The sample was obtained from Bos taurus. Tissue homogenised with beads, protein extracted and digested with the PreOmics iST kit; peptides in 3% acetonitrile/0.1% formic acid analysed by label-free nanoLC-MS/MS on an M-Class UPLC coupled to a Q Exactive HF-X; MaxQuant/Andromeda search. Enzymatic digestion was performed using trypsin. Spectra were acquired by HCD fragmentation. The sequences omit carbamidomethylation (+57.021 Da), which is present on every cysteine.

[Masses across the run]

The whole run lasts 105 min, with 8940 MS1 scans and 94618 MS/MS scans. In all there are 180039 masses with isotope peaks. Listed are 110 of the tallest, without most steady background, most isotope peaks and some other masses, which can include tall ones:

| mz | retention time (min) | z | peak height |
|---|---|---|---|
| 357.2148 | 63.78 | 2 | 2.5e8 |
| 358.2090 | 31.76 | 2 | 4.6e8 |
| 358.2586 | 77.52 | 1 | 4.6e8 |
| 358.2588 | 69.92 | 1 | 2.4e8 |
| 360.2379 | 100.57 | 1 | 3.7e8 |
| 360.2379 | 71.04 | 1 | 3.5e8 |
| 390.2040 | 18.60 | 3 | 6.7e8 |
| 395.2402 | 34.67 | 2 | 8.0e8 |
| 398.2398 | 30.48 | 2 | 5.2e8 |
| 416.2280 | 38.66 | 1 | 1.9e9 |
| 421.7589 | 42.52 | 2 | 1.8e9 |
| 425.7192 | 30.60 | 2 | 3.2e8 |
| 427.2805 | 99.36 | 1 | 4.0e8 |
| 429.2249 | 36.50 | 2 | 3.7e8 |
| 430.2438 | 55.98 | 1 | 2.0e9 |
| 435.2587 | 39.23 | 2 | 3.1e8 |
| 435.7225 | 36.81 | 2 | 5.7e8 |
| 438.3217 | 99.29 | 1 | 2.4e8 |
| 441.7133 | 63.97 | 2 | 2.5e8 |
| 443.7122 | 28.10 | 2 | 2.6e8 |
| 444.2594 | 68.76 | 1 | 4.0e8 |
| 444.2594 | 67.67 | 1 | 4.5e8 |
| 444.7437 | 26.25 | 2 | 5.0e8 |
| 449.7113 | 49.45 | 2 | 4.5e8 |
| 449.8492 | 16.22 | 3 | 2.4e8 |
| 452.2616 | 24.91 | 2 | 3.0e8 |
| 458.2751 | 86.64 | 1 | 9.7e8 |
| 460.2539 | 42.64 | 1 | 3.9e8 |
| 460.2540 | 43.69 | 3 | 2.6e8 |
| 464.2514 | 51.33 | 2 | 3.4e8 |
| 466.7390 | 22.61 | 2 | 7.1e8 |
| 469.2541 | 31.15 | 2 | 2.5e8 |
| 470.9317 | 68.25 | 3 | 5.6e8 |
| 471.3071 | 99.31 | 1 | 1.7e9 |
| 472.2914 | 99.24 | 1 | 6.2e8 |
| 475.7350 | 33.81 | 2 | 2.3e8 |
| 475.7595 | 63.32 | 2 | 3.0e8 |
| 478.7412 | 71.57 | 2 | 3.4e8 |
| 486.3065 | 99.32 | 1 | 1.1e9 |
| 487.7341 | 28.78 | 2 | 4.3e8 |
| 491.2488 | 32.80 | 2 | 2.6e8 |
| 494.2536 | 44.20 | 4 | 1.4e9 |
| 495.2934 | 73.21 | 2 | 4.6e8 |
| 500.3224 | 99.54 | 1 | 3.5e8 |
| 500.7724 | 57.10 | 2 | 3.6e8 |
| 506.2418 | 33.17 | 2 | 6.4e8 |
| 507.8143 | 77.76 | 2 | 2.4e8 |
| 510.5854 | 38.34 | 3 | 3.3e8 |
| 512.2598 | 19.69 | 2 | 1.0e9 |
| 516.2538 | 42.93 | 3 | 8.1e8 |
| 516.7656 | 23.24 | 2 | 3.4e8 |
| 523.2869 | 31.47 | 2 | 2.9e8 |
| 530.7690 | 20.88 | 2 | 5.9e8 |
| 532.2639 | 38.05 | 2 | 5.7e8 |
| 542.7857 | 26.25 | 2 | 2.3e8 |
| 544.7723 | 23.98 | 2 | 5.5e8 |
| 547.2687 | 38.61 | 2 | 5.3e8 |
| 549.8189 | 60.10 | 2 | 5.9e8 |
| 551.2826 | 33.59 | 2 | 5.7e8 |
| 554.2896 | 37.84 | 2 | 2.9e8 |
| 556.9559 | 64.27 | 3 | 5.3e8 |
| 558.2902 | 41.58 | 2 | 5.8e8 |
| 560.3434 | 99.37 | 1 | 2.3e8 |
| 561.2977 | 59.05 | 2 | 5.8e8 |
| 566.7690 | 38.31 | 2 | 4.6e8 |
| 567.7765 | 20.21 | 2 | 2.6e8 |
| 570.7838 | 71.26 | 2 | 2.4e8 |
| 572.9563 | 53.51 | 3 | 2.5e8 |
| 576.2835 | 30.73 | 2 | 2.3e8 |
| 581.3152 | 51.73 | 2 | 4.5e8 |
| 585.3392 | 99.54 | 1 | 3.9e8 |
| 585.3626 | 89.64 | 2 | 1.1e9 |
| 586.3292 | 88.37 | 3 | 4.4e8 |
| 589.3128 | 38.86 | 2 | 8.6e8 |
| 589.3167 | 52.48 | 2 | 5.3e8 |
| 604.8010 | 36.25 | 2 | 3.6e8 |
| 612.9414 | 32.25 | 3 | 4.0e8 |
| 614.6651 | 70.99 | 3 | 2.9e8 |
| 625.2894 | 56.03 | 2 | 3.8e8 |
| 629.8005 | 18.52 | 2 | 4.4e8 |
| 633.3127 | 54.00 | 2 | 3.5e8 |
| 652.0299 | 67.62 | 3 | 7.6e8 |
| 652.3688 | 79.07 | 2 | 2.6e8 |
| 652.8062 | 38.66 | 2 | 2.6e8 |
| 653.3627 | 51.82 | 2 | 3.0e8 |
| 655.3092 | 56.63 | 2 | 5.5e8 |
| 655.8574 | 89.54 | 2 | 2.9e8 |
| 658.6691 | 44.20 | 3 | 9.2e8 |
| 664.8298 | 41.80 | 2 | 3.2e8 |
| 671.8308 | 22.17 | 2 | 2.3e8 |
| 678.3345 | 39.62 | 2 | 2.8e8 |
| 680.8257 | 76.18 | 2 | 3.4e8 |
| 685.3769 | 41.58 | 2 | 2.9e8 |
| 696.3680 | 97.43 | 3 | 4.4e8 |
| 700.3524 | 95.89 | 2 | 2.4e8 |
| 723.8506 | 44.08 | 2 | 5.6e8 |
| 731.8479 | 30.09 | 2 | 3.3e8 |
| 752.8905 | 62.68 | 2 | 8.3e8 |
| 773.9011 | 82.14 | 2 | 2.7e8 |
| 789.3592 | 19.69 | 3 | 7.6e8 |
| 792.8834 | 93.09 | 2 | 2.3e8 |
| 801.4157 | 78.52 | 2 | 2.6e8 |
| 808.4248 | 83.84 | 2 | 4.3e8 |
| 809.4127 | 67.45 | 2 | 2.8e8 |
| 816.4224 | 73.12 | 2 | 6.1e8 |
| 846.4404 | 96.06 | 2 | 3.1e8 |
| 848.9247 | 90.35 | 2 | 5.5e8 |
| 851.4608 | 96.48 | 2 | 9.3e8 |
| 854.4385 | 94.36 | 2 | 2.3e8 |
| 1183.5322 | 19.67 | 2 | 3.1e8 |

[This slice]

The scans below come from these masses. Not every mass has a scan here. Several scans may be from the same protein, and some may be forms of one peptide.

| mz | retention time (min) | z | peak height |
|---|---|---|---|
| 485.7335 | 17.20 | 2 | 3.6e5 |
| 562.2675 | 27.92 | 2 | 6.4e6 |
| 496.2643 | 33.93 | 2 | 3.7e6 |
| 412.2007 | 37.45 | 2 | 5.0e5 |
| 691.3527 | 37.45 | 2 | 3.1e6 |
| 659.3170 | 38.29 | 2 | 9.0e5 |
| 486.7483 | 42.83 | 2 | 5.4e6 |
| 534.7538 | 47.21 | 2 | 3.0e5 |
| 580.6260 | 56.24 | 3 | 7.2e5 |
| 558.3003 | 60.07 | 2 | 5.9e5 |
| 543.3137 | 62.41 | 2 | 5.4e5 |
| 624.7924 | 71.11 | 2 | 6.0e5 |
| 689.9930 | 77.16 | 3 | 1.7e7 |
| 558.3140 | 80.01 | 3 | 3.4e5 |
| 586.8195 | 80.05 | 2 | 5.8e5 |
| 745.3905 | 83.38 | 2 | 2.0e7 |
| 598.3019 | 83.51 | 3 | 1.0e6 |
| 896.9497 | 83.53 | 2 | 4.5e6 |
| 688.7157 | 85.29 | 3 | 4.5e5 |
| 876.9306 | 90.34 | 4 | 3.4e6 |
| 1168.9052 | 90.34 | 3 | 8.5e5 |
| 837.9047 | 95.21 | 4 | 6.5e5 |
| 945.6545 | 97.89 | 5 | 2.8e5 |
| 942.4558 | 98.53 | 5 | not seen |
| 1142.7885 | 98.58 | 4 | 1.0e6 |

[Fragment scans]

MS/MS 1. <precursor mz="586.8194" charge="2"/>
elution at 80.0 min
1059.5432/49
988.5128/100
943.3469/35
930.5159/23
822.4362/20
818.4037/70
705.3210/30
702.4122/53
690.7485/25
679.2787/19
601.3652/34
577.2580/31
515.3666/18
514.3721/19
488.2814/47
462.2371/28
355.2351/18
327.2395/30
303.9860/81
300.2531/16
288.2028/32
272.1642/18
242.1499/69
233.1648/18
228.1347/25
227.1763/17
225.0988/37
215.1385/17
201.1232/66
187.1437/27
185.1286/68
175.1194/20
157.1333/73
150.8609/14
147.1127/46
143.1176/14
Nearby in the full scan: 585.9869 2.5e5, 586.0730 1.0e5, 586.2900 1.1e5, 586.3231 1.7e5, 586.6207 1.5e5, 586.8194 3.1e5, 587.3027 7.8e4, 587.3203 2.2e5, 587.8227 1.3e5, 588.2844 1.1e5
Assigned peaks: 147.1127 -> y1 +K | 462.2371 -> y3 +WE | 577.2580 -> y4 +D | 705.3210 -> y5 +Q | 818.4037 -> y6 +L | 988.5128 -> y8 +GL | 1059.5432 -> y9 +A | 185.1286 -> b2 +LA | 242.1499 -> b3 +G | 355.2351 -> b4 +L | 157.1333 -> a2 | 327.2395 -> a4 | 227.1763 -> internal LL
Potential peptides:
1. LAGLLQDWEK - almost certain, 99%

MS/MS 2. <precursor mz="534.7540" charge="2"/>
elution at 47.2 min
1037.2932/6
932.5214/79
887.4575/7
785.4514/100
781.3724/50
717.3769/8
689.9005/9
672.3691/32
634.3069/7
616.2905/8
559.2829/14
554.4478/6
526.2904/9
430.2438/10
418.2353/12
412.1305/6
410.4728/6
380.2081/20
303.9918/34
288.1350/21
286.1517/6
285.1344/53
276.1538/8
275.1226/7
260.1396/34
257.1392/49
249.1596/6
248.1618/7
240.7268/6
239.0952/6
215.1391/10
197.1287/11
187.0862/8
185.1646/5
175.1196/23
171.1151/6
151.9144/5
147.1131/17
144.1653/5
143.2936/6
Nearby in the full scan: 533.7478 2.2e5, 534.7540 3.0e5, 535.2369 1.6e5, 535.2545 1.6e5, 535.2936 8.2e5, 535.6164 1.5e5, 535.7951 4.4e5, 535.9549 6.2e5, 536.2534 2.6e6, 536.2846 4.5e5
Assigned peaks: 147.1131 -> y1 +K | 276.1538 -> y2 +E | 634.3069 -> y5 +ETQ | 781.3724 -> y6 +F | 288.1350 -> b2 +TW | 616.2905 -> y5-H2O | 260.1396 -> a2
Potential peptides:
1. TWFETQEK - highly likely, 95%
Probable co-eluting peptide: HFLIETGPR [z=2] - 175.1196 -> y1 | 285.1344 -> b2 | 430.2438 -> y4 | 559.2829 -> y5 | 672.3691 -> y6 | 785.4514 -> y7 | 932.5214 -> y8

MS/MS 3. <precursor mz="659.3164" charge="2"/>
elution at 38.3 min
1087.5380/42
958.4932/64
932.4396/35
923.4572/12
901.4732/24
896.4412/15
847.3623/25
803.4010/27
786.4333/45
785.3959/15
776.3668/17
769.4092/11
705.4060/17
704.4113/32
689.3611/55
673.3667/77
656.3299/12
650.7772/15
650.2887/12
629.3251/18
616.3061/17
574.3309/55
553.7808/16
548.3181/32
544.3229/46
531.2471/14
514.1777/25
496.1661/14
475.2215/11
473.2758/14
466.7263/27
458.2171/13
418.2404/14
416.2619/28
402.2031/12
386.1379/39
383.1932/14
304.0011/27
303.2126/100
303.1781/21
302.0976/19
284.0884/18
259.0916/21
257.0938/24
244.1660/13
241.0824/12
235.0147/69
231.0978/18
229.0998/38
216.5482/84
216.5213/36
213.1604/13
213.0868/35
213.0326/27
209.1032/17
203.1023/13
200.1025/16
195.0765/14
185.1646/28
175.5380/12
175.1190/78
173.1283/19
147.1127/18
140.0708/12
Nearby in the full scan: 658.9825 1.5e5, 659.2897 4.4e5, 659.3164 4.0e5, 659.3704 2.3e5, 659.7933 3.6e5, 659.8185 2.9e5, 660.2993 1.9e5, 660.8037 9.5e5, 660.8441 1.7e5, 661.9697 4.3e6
Assigned peaks: 175.1190 -> y1 +R | 303.1781 -> y2 +Q | 416.2619 -> y3 +L | 544.3229 -> y4 +Q | 673.3667 -> y5 +E | 901.4732 -> y7 +DL | 958.4932 -> y8 +G | 1087.5380 -> y9 +E | 231.0978 -> b2 +ET | 656.3299 -> y5-NH3 | 213.0868 -> b2-H2O | 514.1777 -> b5-H2O | 203.1023 -> a2 | 284.0884 -> internal EGD-H2O | 302.0976 -> internal EGD
Potential peptides:
1. ETEGDLEQLQR - almost certain, 99%

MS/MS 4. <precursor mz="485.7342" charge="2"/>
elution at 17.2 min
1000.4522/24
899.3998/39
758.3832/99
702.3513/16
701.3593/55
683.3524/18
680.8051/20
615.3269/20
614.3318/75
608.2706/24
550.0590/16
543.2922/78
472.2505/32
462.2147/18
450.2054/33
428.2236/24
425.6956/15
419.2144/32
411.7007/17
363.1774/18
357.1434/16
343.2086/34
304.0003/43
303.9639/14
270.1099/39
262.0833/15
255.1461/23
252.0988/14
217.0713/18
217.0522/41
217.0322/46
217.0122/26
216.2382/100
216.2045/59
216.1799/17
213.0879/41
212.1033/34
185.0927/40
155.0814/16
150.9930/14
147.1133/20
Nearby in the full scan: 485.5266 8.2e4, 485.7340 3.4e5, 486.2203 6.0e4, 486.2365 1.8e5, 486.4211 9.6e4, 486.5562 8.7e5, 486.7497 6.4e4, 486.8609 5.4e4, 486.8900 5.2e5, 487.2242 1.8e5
Assigned peaks: 343.2086 -> y3 +APR | 472.2505 -> y4 +E | 543.2922 -> y5 +A | 614.3318 -> y6 +A | 701.3593 -> y7 +S | 758.3832 -> y8 +G | 428.2236 -> y9 2+ +P | 213.0879 -> b2 +DP | 270.1099 -> b3 +G | 357.1434 -> b4 +S | 255.1461 -> y2-NH3 | 683.3524 -> y7-H2O | 419.2144 -> y9-H2O 2+ | 252.0988 -> b3-H2O | 185.0927 -> a2 | 155.0814 -> internal PG
Potential peptides:
1. DPGSAAEAPR - almost certain, 99%

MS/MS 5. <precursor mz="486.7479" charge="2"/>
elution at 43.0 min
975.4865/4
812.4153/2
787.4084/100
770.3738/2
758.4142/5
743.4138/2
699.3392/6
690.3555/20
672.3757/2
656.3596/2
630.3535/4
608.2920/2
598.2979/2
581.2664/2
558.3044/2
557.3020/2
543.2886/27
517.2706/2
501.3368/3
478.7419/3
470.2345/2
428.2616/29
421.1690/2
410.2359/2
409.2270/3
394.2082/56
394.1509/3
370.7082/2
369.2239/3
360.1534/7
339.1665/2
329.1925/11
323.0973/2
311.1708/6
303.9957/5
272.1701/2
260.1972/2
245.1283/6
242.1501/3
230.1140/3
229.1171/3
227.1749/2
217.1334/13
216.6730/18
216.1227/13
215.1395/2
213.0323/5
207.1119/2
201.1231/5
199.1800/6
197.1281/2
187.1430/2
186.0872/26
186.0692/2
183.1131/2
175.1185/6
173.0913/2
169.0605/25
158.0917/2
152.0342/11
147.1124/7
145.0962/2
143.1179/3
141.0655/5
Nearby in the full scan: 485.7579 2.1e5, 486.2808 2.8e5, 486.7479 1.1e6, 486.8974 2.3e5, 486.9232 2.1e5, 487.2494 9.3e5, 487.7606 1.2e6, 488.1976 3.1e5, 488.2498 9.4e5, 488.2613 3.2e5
Assigned peaks: 175.1185 -> y1 +R | 272.1701 -> y2 +P | 329.1925 -> y3 +G | 428.2616 -> y4 +V | 543.2886 -> y5 +D | 690.3555 -> y6 +F | 787.4084 -> y7 +P | 394.2082 -> y7 2+ | 186.0872 -> b2 +GQ | 169.0605 -> b2-NH3 | 158.0917 -> a2 | 217.1334 -> internal PF-CO | 245.1283 -> internal PF | 360.1534 -> internal PFD
Potential peptides:
1. GQPFDVGPR - almost certain, 99%
Probable co-eluting peptide: ILQEYITQEGHK [z=3] - 147.1124 -> y1 | 227.1749 -> b2 | 470.2345 -> y4 | 598.2979 -> y5 | 699.3392 -> y6 | 975.4865 -> y8

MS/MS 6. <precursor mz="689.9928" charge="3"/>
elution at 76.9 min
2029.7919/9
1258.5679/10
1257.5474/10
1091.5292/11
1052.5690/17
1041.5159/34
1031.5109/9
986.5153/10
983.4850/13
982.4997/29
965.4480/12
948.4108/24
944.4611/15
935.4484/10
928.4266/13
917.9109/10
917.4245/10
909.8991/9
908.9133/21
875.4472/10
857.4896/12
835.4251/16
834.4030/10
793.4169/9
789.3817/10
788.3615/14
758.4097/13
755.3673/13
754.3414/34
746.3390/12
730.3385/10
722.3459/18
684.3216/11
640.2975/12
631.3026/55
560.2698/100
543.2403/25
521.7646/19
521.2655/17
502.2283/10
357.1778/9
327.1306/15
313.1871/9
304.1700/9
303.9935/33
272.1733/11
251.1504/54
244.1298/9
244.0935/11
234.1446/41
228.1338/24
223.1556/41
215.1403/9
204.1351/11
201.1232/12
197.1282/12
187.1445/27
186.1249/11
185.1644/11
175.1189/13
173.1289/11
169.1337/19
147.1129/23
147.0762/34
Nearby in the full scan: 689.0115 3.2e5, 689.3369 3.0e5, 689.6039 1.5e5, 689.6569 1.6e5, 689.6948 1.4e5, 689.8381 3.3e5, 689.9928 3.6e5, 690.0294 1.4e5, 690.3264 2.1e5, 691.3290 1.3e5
Assigned peaks: none made
Potential peptides: no reliable match
A peptide near this m/z would explain some peaks: HLNEIDLFHCIDPNDSK [z=3] - 147.1129 -> y1 | 234.1446 -> y2 | 251.1504 -> b2 | 560.2698 -> y5 | 722.3459 -> b6 | 835.4251 -> b7 | 948.4108 -> y8 | 982.4997 -> b8

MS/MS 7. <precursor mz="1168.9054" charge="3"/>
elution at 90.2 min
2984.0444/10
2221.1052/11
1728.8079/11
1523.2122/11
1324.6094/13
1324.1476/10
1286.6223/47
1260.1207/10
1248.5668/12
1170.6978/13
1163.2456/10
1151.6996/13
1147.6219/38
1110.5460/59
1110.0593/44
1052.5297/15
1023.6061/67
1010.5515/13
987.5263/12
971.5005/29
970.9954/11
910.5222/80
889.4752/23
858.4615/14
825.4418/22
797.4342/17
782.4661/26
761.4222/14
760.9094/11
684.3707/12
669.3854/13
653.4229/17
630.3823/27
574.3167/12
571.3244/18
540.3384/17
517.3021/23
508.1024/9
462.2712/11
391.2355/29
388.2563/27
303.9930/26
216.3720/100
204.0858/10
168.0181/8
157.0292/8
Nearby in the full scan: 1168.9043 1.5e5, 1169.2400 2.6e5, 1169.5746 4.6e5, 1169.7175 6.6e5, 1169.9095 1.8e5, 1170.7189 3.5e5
Assigned peaks: 391.2355 -> y3 +PFK | 462.2712 -> y4 +A | 761.4222 -> y7 +VAE | 858.4615 -> y8 +P | 987.5263 -> y9 +E | 1286.6223 -> y12 +PSD | 1010.5515 -> b9 | 1147.6219 -> b10 +H | 574.3167 -> b10 2+ | 760.9094 -> b13 2+ +PYL | 825.4418 -> b14 2+ +E | 889.4752 -> b15 2+ +Q | 970.9954 -> b16 2+ +Y | 1052.5297 -> b17 2+ +Y | 1110.0593 -> b18 2+ +D | 1163.2456 -> prec-NH3 3+
Potential peptides:
1. RIEVEQALAHPYLEQYYDPSDEPVAEAPFK - highly likely, 90%

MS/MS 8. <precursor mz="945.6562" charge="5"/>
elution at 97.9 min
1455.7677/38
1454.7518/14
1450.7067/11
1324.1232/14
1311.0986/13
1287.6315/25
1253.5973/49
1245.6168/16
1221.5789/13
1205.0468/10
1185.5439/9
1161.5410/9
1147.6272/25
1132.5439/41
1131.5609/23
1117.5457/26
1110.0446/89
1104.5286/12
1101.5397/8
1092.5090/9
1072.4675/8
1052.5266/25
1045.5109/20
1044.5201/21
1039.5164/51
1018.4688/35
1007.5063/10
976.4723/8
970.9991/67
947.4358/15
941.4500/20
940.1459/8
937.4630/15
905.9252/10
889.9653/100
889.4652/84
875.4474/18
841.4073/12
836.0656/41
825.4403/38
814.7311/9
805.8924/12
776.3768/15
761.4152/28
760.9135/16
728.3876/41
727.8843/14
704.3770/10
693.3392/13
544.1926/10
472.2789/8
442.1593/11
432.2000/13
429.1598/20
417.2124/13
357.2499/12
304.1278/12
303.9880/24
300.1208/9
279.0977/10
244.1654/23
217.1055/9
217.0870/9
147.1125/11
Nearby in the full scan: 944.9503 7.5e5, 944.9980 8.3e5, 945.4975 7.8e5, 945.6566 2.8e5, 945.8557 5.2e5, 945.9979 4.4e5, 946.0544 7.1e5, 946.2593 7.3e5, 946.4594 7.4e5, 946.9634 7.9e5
Compared with scan 7, this peptide measures about 1219.55 Da heavier. Shared peaks include scan 7's b10, b13 2+, b14 2+, b15 2+, b16 2+, b17 2+ and b18 2+.
Assigned peaks: 147.1125 -> y1 +K | 244.1654 -> y2 +P | 357.2499 -> y3 +L | 472.2789 -> y4 +D | 976.4723 -> y8 | 805.8924 -> y13 2+ | 841.4073 -> y14 2+ +A | 905.9252 -> y15 2+ +E | 941.4500 -> y16 2+ +A | 1039.5164 -> y18 2+ +PV | 693.3392 -> y18 3+ | 1161.5410 -> y20 2+ +DE | 1205.0468 -> y21 2+ +S | 1253.5973 -> y22 2+ +P | 836.0656 -> y22 3+ | 1311.0986 -> y23 2+ +D | 1147.6272 -> b10 | 704.3770 -> b12 2+ +PY | 760.9135 -> b13 2+ +L | 825.4403 -> b14 2+ +E | 889.4652 -> b15 2+ +Q | 970.9991 -> b16 2+ +Y | 1052.5266 -> b17 2+ +Y | 1110.0446 -> b18 2+ +D | 1324.1232 -> b22 2+ | 1007.5063 -> y18-CH4SO 2+ | 1101.5397 -> b18-NH3 2+ | 279.0977 -> internal YD | 300.1208 -> internal DPS | 429.1598 -> internal PSDE | 442.1593 -> internal YYD | 761.4152 -> b13 2+ isotope | 889.9653 -> b15 2+ isotope
Potential peptides:
1. RIEVEQALAHPYLEQYYDPSDEPVAEAPFKFDM(ox)ELDDLPK - almost certain, 98%

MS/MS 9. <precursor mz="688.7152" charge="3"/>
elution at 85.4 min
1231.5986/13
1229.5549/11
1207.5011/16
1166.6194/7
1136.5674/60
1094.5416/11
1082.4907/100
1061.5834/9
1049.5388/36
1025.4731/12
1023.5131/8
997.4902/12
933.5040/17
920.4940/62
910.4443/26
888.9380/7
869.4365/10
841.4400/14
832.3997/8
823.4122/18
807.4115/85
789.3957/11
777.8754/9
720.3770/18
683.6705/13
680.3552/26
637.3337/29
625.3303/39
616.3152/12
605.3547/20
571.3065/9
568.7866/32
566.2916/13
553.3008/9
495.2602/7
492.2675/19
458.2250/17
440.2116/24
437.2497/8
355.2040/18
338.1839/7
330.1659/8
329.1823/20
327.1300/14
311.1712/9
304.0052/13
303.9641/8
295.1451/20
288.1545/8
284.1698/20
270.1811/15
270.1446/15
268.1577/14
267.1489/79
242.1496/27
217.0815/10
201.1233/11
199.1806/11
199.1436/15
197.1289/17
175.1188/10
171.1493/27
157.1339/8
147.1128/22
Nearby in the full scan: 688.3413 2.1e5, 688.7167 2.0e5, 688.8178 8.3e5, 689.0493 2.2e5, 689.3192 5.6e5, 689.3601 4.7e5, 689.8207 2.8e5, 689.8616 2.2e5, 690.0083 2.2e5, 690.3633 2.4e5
Assigned peaks: 147.1128 -> y1 +K | 1166.6194 -> y10 | 841.4400 -> y15 2+ | 933.5040 -> y17 2+ +AL | 199.1436 -> b2 +VV | 270.1811 -> b3 +A | 171.1493 -> a2
Potential peptides:
1. VVALSELSVHNENLLLEGK - highly likely, 90%

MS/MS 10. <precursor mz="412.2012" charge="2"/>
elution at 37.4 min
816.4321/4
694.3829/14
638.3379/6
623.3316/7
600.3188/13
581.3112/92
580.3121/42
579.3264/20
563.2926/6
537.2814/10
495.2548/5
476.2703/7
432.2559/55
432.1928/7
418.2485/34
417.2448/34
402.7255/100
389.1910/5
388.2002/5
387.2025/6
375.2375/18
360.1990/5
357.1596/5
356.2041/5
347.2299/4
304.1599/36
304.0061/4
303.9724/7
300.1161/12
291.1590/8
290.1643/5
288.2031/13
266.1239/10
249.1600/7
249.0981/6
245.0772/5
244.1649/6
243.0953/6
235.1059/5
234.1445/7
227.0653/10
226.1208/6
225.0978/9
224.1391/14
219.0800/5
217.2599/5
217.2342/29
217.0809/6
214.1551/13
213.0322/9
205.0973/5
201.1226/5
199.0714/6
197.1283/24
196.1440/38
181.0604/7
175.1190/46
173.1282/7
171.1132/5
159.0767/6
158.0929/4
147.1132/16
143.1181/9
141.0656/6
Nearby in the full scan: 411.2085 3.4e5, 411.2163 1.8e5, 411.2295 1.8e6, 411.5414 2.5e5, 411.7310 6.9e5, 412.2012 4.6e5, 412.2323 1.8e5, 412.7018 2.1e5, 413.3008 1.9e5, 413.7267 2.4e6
Assigned peaks: 175.1190 -> y1 +R | 288.2031 -> y2 +L | 375.2375 -> y3 +S | 432.2559 -> y4 +G | 579.3264 -> y5 +F | 290.1643 -> y5 2+ | 245.0772 -> b2 +ED | 158.0929 -> y1-NH3 | 227.0653 -> b2-H2O | 217.0809 -> a2
Potential peptides:
1. EDFGSLR - highly likely, 95%

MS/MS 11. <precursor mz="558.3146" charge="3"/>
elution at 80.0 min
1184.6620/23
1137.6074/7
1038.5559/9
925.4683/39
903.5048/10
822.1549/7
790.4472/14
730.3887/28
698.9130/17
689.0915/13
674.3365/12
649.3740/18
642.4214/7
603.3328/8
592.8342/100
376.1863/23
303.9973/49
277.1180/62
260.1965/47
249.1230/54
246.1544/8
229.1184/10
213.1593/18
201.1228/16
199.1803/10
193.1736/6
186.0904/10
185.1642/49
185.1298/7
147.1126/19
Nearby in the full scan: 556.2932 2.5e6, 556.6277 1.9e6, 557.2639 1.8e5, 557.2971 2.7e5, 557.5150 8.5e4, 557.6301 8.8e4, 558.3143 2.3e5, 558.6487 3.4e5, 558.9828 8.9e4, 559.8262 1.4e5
Assigned peaks: 147.1126 -> y1 +K | 260.1965 -> y2 +L | 1184.6620 -> y10 | 592.8342 -> y10 2+ | 649.3740 -> y11 2+ +I | 698.9130 -> y12 2+ +V | 277.1180 -> b2 +FE | 376.1863 -> b3 +V | 249.1230 -> a2 | 185.1642 -> internal VI-CO | 201.1228 -> internal EV-CO | 213.1593 -> internal VI | 229.1184 -> internal EV
Potential peptides:
1. FEVIPQSVRLEDLK - highly likely, 90%

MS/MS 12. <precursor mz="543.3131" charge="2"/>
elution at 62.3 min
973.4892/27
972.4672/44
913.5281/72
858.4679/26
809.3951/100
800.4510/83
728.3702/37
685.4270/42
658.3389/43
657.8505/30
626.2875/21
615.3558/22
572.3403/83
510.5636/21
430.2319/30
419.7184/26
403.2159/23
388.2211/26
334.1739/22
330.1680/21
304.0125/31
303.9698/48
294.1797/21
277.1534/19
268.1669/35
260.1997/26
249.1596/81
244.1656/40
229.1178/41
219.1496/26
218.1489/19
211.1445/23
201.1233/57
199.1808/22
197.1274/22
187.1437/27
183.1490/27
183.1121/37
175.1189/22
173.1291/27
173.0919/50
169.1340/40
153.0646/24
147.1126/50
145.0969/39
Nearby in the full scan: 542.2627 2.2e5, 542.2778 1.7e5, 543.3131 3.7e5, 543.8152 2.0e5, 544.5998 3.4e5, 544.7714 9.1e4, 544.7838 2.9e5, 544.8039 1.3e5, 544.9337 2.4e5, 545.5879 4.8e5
Assigned peaks: 147.1126 -> y1 +K | 244.1656 -> y2 +P | 388.2211 -> y4 +GS | 572.3403 -> y6 +AL | 685.4270 -> y7 +I | 800.4510 -> y8 +D | 913.5281 -> y9 +L | 173.0919 -> b2 +AT | 268.1669 -> b3-H2O | 145.0969 -> a2 | 330.1680 -> internal TLD
Potential peptides:
1. ATLDIALGSPK - almost certain, 99%

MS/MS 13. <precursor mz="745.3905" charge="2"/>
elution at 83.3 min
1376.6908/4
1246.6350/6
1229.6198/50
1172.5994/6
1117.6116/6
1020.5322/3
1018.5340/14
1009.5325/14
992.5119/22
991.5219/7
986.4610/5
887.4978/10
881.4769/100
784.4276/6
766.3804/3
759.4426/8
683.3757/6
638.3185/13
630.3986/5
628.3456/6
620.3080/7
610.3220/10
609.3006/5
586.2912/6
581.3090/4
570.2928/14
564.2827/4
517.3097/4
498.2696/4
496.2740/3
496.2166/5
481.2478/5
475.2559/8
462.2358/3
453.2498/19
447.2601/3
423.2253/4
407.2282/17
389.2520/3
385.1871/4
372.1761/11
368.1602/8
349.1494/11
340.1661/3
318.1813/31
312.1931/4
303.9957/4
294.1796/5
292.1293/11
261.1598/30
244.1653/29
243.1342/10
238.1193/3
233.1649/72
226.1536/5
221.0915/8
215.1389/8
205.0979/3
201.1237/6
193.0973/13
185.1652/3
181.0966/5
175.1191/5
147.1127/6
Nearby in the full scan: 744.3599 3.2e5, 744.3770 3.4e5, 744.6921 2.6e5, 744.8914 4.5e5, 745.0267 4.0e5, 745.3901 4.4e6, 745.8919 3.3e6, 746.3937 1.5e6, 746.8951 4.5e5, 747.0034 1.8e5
Assigned peaks: 147.1127 -> y1 +K | 244.1653 -> y2 +P | 407.2282 -> y3 +Y | 570.2928 -> y4 +Y | 683.3757 -> y5 +I | 784.4276 -> y6 +T | 881.4769 -> y7 +P | 1009.5325 -> y8 +Q | 1172.5994 -> y9 +Y | 1229.6198 -> y10 +G | 1376.6908 -> y11 +F | 261.1598 -> b2 +LF | 318.1813 -> b3 +G | 481.2478 -> b4 +Y | 609.3006 -> b5 +Q | 226.1536 -> y2-H2O | 991.5219 -> y8-H2O | 992.5119 -> y8-NH3 | 233.1649 -> a2 | 453.2498 -> a4 | 581.3090 -> a5 | 193.0973 -> internal GY-CO | 205.0979 -> internal FG | 215.1389 -> internal TI | 221.0915 -> internal GY | 292.1293 -> internal YQ | 294.1796 -> internal PTI-H2O | 312.1931 -> internal PTI | 349.1494 -> internal GYQ | 368.1602 -> internal FGY | 475.2559 -> internal PTIY | 496.2166 -> internal FGYQ | 638.3185 -> internal PTIYY
Potential peptides:
1. LFGYQPTIYYPK - almost certain, 99%

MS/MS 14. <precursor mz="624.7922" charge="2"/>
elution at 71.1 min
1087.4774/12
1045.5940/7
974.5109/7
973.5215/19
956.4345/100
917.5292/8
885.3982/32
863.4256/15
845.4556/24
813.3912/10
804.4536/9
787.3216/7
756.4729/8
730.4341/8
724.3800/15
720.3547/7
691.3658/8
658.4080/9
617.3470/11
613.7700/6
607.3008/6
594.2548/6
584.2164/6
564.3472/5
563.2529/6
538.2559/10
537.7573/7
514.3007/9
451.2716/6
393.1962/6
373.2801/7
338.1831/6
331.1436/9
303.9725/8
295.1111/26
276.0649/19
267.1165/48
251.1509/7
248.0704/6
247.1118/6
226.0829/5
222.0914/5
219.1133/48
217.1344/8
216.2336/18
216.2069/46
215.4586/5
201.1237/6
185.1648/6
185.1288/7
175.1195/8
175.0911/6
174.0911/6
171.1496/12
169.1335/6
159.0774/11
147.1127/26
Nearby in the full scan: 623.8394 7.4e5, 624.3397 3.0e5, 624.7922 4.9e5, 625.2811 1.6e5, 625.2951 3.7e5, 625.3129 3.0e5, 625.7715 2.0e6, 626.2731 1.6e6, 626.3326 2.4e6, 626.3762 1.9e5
Assigned peaks: 147.1127 -> y1 +K | 373.2801 -> y3 +LI | 617.3470 -> y5 +ED | 730.4341 -> y6 +L | 845.4556 -> y7 +D | 973.5215 -> y8 +Q | 276.0649 -> b2 +DC | 248.0704 -> a2
Potential peptides:
1. DCQDLEDLIK - almost certain, 99%

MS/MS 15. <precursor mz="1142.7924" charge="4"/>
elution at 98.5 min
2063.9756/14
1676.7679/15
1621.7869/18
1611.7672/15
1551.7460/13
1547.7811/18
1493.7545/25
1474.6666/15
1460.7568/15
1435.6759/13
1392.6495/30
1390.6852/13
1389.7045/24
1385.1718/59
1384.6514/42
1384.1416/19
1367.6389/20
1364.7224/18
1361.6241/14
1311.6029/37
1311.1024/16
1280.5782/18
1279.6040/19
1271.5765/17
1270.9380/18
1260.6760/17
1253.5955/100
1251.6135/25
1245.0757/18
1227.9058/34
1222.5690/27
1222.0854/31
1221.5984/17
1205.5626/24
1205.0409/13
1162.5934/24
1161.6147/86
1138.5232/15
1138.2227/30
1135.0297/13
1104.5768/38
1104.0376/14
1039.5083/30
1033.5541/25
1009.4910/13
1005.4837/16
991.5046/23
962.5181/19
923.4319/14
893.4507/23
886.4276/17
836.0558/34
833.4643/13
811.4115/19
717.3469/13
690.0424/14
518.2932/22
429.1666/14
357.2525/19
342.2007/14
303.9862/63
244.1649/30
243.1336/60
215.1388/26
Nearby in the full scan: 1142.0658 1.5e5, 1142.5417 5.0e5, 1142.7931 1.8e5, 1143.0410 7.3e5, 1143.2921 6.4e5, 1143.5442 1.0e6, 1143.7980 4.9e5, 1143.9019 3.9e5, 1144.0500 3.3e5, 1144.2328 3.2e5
Compared with scan 8, the neutral mass is about 156.10 Da lighter. Shared peaks include scan 8's y2, y3, y18 2+, y21 2+, y22 2+, y22 3+ and y23 2+. Moved by the same mass, divided by the ion's charge: scan 8's b10 to 991.5046 (b9 here), b15 2+ to 811.4115 (b14 2+ here).
Assigned peaks: 244.1649 -> y2 +PK | 357.2525 -> y3 +L | 1039.5083 -> y18 2+ | 1104.0376 -> y19 2+ +E | 1205.0409 -> y21 2+ +SD | 1253.5955 -> y22 2+ +P | 836.0558 -> y22 3+ | 1311.1024 -> y23 2+ +D | 1392.6495 -> y24 2+ +Y | 243.1336 -> b2 +IE | 342.2007 -> b3 +V | 991.5046 -> b9 | 1251.6135 -> b11 +PY | 1364.7224 -> b12 +L | 1493.7545 -> b13 +E | 811.4115 -> b14 2+ +Q | 1474.6666 -> b38 3+ | 1245.0757 -> y22-NH3 2+ | 1384.1416 -> y24-NH3 2+ | 1435.6759 -> b25-NH3 2+ | 215.1388 -> a2 | 1138.5232 -> prec-NH3 4+ | 1311.6029 -> y23 2+ isotope | 1384.6514 -> y24-NH3 2+ isotope
Potential peptides:
1. IEVEQALAHPYLEQYYDPSDEPVAEAPFKFDM(ox)ELDDLPK - highly likely, 90%

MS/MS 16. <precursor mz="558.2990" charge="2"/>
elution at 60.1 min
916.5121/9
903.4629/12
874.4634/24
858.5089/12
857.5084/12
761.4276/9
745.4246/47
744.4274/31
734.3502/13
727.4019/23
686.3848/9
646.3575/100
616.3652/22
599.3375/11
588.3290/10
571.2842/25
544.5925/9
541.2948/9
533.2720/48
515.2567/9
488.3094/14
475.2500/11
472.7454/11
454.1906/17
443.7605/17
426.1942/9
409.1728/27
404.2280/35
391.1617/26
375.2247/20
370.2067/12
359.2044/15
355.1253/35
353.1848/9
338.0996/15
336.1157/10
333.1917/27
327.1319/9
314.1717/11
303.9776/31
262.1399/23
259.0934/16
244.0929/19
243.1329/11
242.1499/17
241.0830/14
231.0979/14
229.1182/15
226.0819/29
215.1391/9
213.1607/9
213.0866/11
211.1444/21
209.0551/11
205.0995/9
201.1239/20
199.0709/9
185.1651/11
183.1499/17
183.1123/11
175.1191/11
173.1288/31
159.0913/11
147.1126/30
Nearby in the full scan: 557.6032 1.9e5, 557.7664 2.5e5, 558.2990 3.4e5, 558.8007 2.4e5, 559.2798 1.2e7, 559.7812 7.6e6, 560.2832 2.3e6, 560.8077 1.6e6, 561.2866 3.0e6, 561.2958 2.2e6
Assigned peaks: 147.1126 -> y1 +K | 262.1399 -> y2 +D | 375.2247 -> y3 +L | 488.3094 -> y4 +L | 616.3652 -> y5 +Q | 744.4274 -> y6 +Q | 857.5084 -> y7 +I | 259.0934 -> b2 +EE | 599.3375 -> y5-NH3 | 727.4019 -> y6-NH3 | 241.0830 -> b2-H2O | 231.0979 -> a2 | 858.5089 -> y7 isotope
Potential peptides:
1. EEIQQLLDK - almost certain, 99%
Probable co-eluting peptide: ENEVLEAWK [z=2] - 244.0929 -> b2 | 333.1917 -> y2 | 404.2280 -> y3 | 533.2720 -> y4 | 646.3575 -> y5 | 745.4246 -> y6 | 874.4634 -> y7

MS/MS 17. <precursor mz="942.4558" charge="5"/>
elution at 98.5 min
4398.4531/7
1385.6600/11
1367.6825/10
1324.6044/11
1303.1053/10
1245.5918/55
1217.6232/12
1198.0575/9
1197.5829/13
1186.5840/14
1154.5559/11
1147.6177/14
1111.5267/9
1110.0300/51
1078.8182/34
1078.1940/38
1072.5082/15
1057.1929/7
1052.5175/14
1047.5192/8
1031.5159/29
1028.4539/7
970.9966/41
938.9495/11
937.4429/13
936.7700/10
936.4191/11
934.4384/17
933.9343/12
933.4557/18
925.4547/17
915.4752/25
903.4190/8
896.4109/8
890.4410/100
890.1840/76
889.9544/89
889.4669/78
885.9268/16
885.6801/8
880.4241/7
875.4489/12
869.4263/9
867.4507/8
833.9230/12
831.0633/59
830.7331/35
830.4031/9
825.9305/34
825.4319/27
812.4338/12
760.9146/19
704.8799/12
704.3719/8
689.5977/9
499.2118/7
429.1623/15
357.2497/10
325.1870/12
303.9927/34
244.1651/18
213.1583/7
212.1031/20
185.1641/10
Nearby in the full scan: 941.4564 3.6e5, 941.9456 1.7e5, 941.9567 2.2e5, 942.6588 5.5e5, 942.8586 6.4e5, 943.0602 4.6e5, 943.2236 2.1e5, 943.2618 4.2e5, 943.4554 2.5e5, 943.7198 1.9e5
Relative to scan 8, this peptide measures about 16.00 Da lighter. The peaks in common include scan 8's b13 2+, b14 2+, b15 2+, b16 2+, b17 2+, b18 2+, y2 and y3. Shifted by that mass, divided by the ion's charge: that scan's y16 2+ to 933.4557, y18 2+ to 1031.5159, y22 2+ to 1245.5918, y22 3+ to 830.7331, y23 2+ to 1303.1053.
Assigned peaks: 244.1651 -> y2 +PK | 357.2497 -> y3 +L | 933.4557 -> y16 2+ | 1031.5159 -> y18 2+ +PV | 1245.5918 -> y22 2+ | 830.7331 -> y22 3+ | 1303.1053 -> y23 2+ +D | 1147.6177 -> b10 | 704.3719 -> b12 2+ +PY | 760.9146 -> b13 2+ +L | 825.4319 -> b14 2+ +E | 889.4669 -> b15 2+ +Q | 970.9966 -> b16 2+ +Y | 1052.5175 -> b17 2+ +Y | 1110.0300 -> b18 2+ +D | 429.1623 -> internal PSDE | 704.8799 -> b12 2+ isotope | 825.9305 -> b14 2+ isotope | 831.0633 -> y22 3+ isotope
Potential peptides:
1. RIEVEQALAHPYLEQYYDPSDEPVAEAPFKFDMELDDLPK - highly likely, 90%

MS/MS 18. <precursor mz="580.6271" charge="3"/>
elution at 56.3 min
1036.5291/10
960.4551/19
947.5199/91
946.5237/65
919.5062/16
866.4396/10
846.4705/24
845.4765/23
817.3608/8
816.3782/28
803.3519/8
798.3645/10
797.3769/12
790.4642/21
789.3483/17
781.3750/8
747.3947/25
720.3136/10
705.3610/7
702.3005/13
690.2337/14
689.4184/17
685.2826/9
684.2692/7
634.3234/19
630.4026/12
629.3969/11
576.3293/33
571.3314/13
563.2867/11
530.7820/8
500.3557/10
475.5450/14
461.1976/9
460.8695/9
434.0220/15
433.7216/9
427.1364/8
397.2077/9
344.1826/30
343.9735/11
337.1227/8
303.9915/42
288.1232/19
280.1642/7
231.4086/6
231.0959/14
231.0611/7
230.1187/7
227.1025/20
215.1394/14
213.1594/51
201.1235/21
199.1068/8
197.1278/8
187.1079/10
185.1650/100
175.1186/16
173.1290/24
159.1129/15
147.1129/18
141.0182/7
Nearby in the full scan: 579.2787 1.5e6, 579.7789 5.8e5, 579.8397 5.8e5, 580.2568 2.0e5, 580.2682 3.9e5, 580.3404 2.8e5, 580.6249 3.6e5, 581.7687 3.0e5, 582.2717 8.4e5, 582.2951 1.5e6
Assigned peaks: 147.1129 -> y1 +K | 576.3293 -> y5 | 689.4184 -> y6 +L | 790.4642 -> y7 +T | 919.5062 -> y8 +E | 427.1364 -> b3 +ECH | 720.3136 -> b6 +PPV | 797.3769 -> b14 2+ | 702.3005 -> b6-H2O | 803.3519 -> b7-H2O
Potential peptides:
1. ECHPPVTETLTNTLK - highly likely, 90%

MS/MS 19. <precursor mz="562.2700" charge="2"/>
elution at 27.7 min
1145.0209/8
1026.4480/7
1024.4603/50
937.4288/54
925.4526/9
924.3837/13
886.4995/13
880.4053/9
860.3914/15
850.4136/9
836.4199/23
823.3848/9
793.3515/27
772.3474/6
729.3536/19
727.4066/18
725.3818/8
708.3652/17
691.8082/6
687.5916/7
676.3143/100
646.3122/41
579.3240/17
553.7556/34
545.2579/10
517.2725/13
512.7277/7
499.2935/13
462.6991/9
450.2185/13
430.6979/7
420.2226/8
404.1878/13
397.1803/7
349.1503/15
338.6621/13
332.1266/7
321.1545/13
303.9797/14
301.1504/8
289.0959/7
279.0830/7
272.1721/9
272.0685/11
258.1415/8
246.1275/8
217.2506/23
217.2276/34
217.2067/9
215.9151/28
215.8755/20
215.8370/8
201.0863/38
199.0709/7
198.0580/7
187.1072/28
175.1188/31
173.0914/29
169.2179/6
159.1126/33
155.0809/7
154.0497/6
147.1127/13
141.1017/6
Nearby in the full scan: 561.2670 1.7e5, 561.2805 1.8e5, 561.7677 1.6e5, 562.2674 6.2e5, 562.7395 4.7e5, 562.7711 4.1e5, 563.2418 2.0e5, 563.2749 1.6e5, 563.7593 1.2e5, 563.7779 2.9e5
Assigned peaks: 147.1127 -> y1 +K | 450.2185 -> y4 +ESS | 676.3143 -> y6 +PE | 338.6621 -> y6 2+ | 823.3848 -> y7 +F | 880.4053 -> y8 +G | 937.4288 -> y9 +G | 1024.4603 -> y10 +S | 512.7277 -> y10 2+ | 187.1072 -> b2 +VS | 301.1504 -> b4 +GG | 159.1126 -> a2 | 553.7556 -> prec-NH3 2+ | 349.1503 -> internal SGGF
Potential peptides:
1. VSGGFPEESSK - almost certain, 99%
Probable co-eluting peptide: AEMM(ox)ELNDR [z=2] - 175.1188 -> y1 | 201.0863 -> b2 | 332.1266 -> b3 | 404.1878 -> y3 | 517.2725 -> y4 | 646.3122 -> y5 | 793.3515 -> y6

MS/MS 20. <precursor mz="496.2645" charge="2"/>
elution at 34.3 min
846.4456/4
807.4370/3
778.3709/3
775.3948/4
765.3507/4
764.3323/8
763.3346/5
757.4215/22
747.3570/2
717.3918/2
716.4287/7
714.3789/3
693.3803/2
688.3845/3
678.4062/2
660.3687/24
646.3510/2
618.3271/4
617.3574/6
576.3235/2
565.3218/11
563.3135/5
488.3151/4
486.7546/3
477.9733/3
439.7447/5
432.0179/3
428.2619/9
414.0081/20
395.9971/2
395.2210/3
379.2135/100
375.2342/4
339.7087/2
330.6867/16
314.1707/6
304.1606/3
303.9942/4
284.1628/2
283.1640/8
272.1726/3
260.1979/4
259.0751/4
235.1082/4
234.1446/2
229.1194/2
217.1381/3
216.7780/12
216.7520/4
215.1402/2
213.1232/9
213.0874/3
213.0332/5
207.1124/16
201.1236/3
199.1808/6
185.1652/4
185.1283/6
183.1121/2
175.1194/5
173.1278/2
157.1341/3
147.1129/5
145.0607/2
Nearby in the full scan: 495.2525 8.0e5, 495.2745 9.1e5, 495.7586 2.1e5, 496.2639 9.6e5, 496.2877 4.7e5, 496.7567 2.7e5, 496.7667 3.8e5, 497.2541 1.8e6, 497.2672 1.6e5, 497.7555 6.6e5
Assigned peaks: 175.1194 -> y1 +R | 375.2342 -> y3 +LS | 563.3135 -> y5 +TS | 660.3687 -> y6 +P | 330.6867 -> y6 2+ | 757.4215 -> y7 +P | 379.2135 -> y7 2+ | 235.1082 -> b2 +AY | 207.1124 -> a2 | 173.1278 -> internal SL-CO | 183.1121 -> internal SL-H2O | 201.1236 -> internal SL
Potential peptides:
1. AYPPTSLSR - almost certain, 99%
Probable co-eluting peptide: LAEIHGVPR [z=2] - 185.1283 -> b2 | 272.1726 -> y2 | 314.1707 -> b3 | 428.2619 -> y4 | 565.3218 -> y5 | 678.4062 -> y6

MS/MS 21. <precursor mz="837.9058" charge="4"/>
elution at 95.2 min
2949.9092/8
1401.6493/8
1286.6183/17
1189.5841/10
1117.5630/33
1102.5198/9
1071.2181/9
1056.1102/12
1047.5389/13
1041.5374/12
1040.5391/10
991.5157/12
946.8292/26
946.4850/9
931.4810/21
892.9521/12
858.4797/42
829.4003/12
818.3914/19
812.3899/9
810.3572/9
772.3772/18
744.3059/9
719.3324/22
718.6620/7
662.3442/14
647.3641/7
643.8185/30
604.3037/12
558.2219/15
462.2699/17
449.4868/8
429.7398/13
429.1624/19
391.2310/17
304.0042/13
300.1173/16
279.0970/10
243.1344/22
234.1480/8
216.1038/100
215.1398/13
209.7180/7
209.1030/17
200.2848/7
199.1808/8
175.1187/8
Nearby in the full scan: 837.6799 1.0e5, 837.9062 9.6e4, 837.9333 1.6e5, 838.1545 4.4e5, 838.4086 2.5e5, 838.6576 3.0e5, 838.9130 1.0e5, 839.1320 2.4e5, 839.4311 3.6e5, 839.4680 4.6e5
Against scan 7, the neutral mass is about 156.10 Da lighter. Recurring here: scan 7's y3, y4, y8 and y12. Shifted by that mass, divided by the ion's charge: scan 7's b10 to 991.5157 (b9 here), b16 2+ to 892.9521 (b15 2+ here).
Assigned peaks: 391.2310 -> y3 +PFK | 462.2699 -> y4 +A | 662.3442 -> y6 +AE | 858.4797 -> y8 +PV | 429.7398 -> y8 2+ | 1102.5198 -> y10 +DE | 1189.5841 -> y11 +S | 1286.6183 -> y12 +P | 643.8185 -> y12 2+ | 1401.6493 -> y13 +D | 243.1344 -> b2 +IE | 991.5157 -> b9 | 892.9521 -> b15 2+ | 215.1398 -> a2 | 300.1173 -> internal DPS | 429.1624 -> internal PSDE
Potential peptides:
1. IEVEQALAHPYLEQYYDPSDEPVAEAPFK - highly likely, 90%

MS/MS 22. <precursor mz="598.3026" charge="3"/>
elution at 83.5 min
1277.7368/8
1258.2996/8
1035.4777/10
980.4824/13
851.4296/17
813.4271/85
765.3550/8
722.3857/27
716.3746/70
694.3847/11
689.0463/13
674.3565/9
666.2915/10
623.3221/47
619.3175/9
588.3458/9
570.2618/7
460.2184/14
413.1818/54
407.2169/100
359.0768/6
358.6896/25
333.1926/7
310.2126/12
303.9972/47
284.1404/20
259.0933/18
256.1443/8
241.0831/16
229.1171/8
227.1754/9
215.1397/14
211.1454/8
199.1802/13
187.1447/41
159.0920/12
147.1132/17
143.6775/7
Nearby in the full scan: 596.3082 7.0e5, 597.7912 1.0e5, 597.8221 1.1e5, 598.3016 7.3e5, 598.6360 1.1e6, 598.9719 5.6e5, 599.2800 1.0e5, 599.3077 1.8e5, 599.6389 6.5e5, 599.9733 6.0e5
Assigned peaks: 147.1132 -> y1 +K | 333.1926 -> y2 +W | 619.3175 -> y5 +ASQ | 716.3746 -> y6 +P | 358.6896 -> y6 2+ | 813.4271 -> y7 +P | 407.2169 -> y7 2+ | 284.1404 -> b2 +PW | 413.1818 -> b3 +E | 623.3221 -> b5 +PL | 722.3857 -> b6 +V | 851.4296 -> b7 +E | 980.4824 -> b8 +E | 256.1443 -> a2 | 211.1454 -> internal PL | 229.1171 -> internal VE | 241.0831 -> internal EE-H2O | 259.0933 -> internal EE | 310.2126 -> internal PLV | 159.0920 -> W immonium
Potential peptides:
1. PWEPLVEEPPASQWK - almost certain, 99%

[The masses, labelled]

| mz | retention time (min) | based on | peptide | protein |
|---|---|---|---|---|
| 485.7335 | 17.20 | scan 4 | DPGSAAEAPR | SCAF4 |
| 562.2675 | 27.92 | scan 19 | VSGGFPEESSK | STX7 |
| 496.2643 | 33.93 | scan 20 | AYPPTSLSR | NAXE |
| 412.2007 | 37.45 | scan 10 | EDFGSLR | ITGB5 |
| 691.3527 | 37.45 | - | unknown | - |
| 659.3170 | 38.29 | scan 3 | ETEGDLEQLQR | SYNE1 |
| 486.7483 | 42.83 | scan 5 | GQPFDVGPR | a variant or close relative of MAPK1 |
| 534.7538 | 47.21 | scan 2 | TWFETQEK | SYNE1 |
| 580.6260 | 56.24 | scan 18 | ECHPPVTETLTNTLK | SYNE1 |
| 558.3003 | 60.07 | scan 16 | EEIQQLLDK | SYNE1 |
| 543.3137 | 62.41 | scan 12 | ATLDIALGSPK | SYNE1 |
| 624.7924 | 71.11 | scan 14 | DCQDLEDLIK | SYNE1 |
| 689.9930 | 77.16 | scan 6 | unknown | - |
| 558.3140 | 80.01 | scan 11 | FEVIPQSVRLEDLK | TM9SF4 |
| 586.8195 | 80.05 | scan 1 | LAGLLQDWEK | SYNE1 |
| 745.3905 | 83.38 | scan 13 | LFGYQPTIYYPK | NAXE |
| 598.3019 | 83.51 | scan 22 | PWEPLVEEPPASQWK | NDUFA5 |
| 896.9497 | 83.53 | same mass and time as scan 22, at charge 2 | PWEPLVEEPPASQWK | NDUFA5 |
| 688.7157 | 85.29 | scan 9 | VVALSELSVHNENLLLEGK | SYNE1 |
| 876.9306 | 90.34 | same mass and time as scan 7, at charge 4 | RIEVEQALAHPYLEQYYDPSDEPVAEAPFK | MAPK1 |
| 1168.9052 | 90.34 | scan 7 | RIEVEQALAHPYLEQYYDPSDEPVAEAPFK | MAPK1 |
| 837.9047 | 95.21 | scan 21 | IEVEQALAHPYLEQYYDPSDEPVAEAPFK | MAPK1 |
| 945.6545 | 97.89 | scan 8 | RIEVEQALAHPYLEQYYDPSDEPVAEAPFKFDM(ox)ELDDLPK | MAPK1 |
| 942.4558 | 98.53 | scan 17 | RIEVEQALAHPYLEQYYDPSDEPVAEAPFKFDMELDDLPK | MAPK1 |
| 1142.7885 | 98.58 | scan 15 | IEVEQALAHPYLEQYYDPSDEPVAEAPFKFDM(ox)ELDDLPK | MAPK1 |

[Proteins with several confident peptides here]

- Scans 1, 2, 3, 9, 12, 14, 16 and 18: 8 peptides of Spectrin repeat containing nuclear envelope protein 1 (SYNE1, F1MXF3). These scans cover residues 326-336, 359-377, 843-851, 1258-1265, 1285-1294, 1422-1436, 1890-1899 and 2680-2690 of its 2931 residues.
- Scans 5, 7, 8, 15, 17 and 21: 5 peptides of Mitogen-activated protein kinase 1 (MAPK1, P46196) or of its close relatives.
- Scans 13 and 20: 2 peptides of NAD(P)H-hydrate epimerase (NAXE, Q6QRN6). These scans cover residues 98-106 and 133-144 of its 288 residues.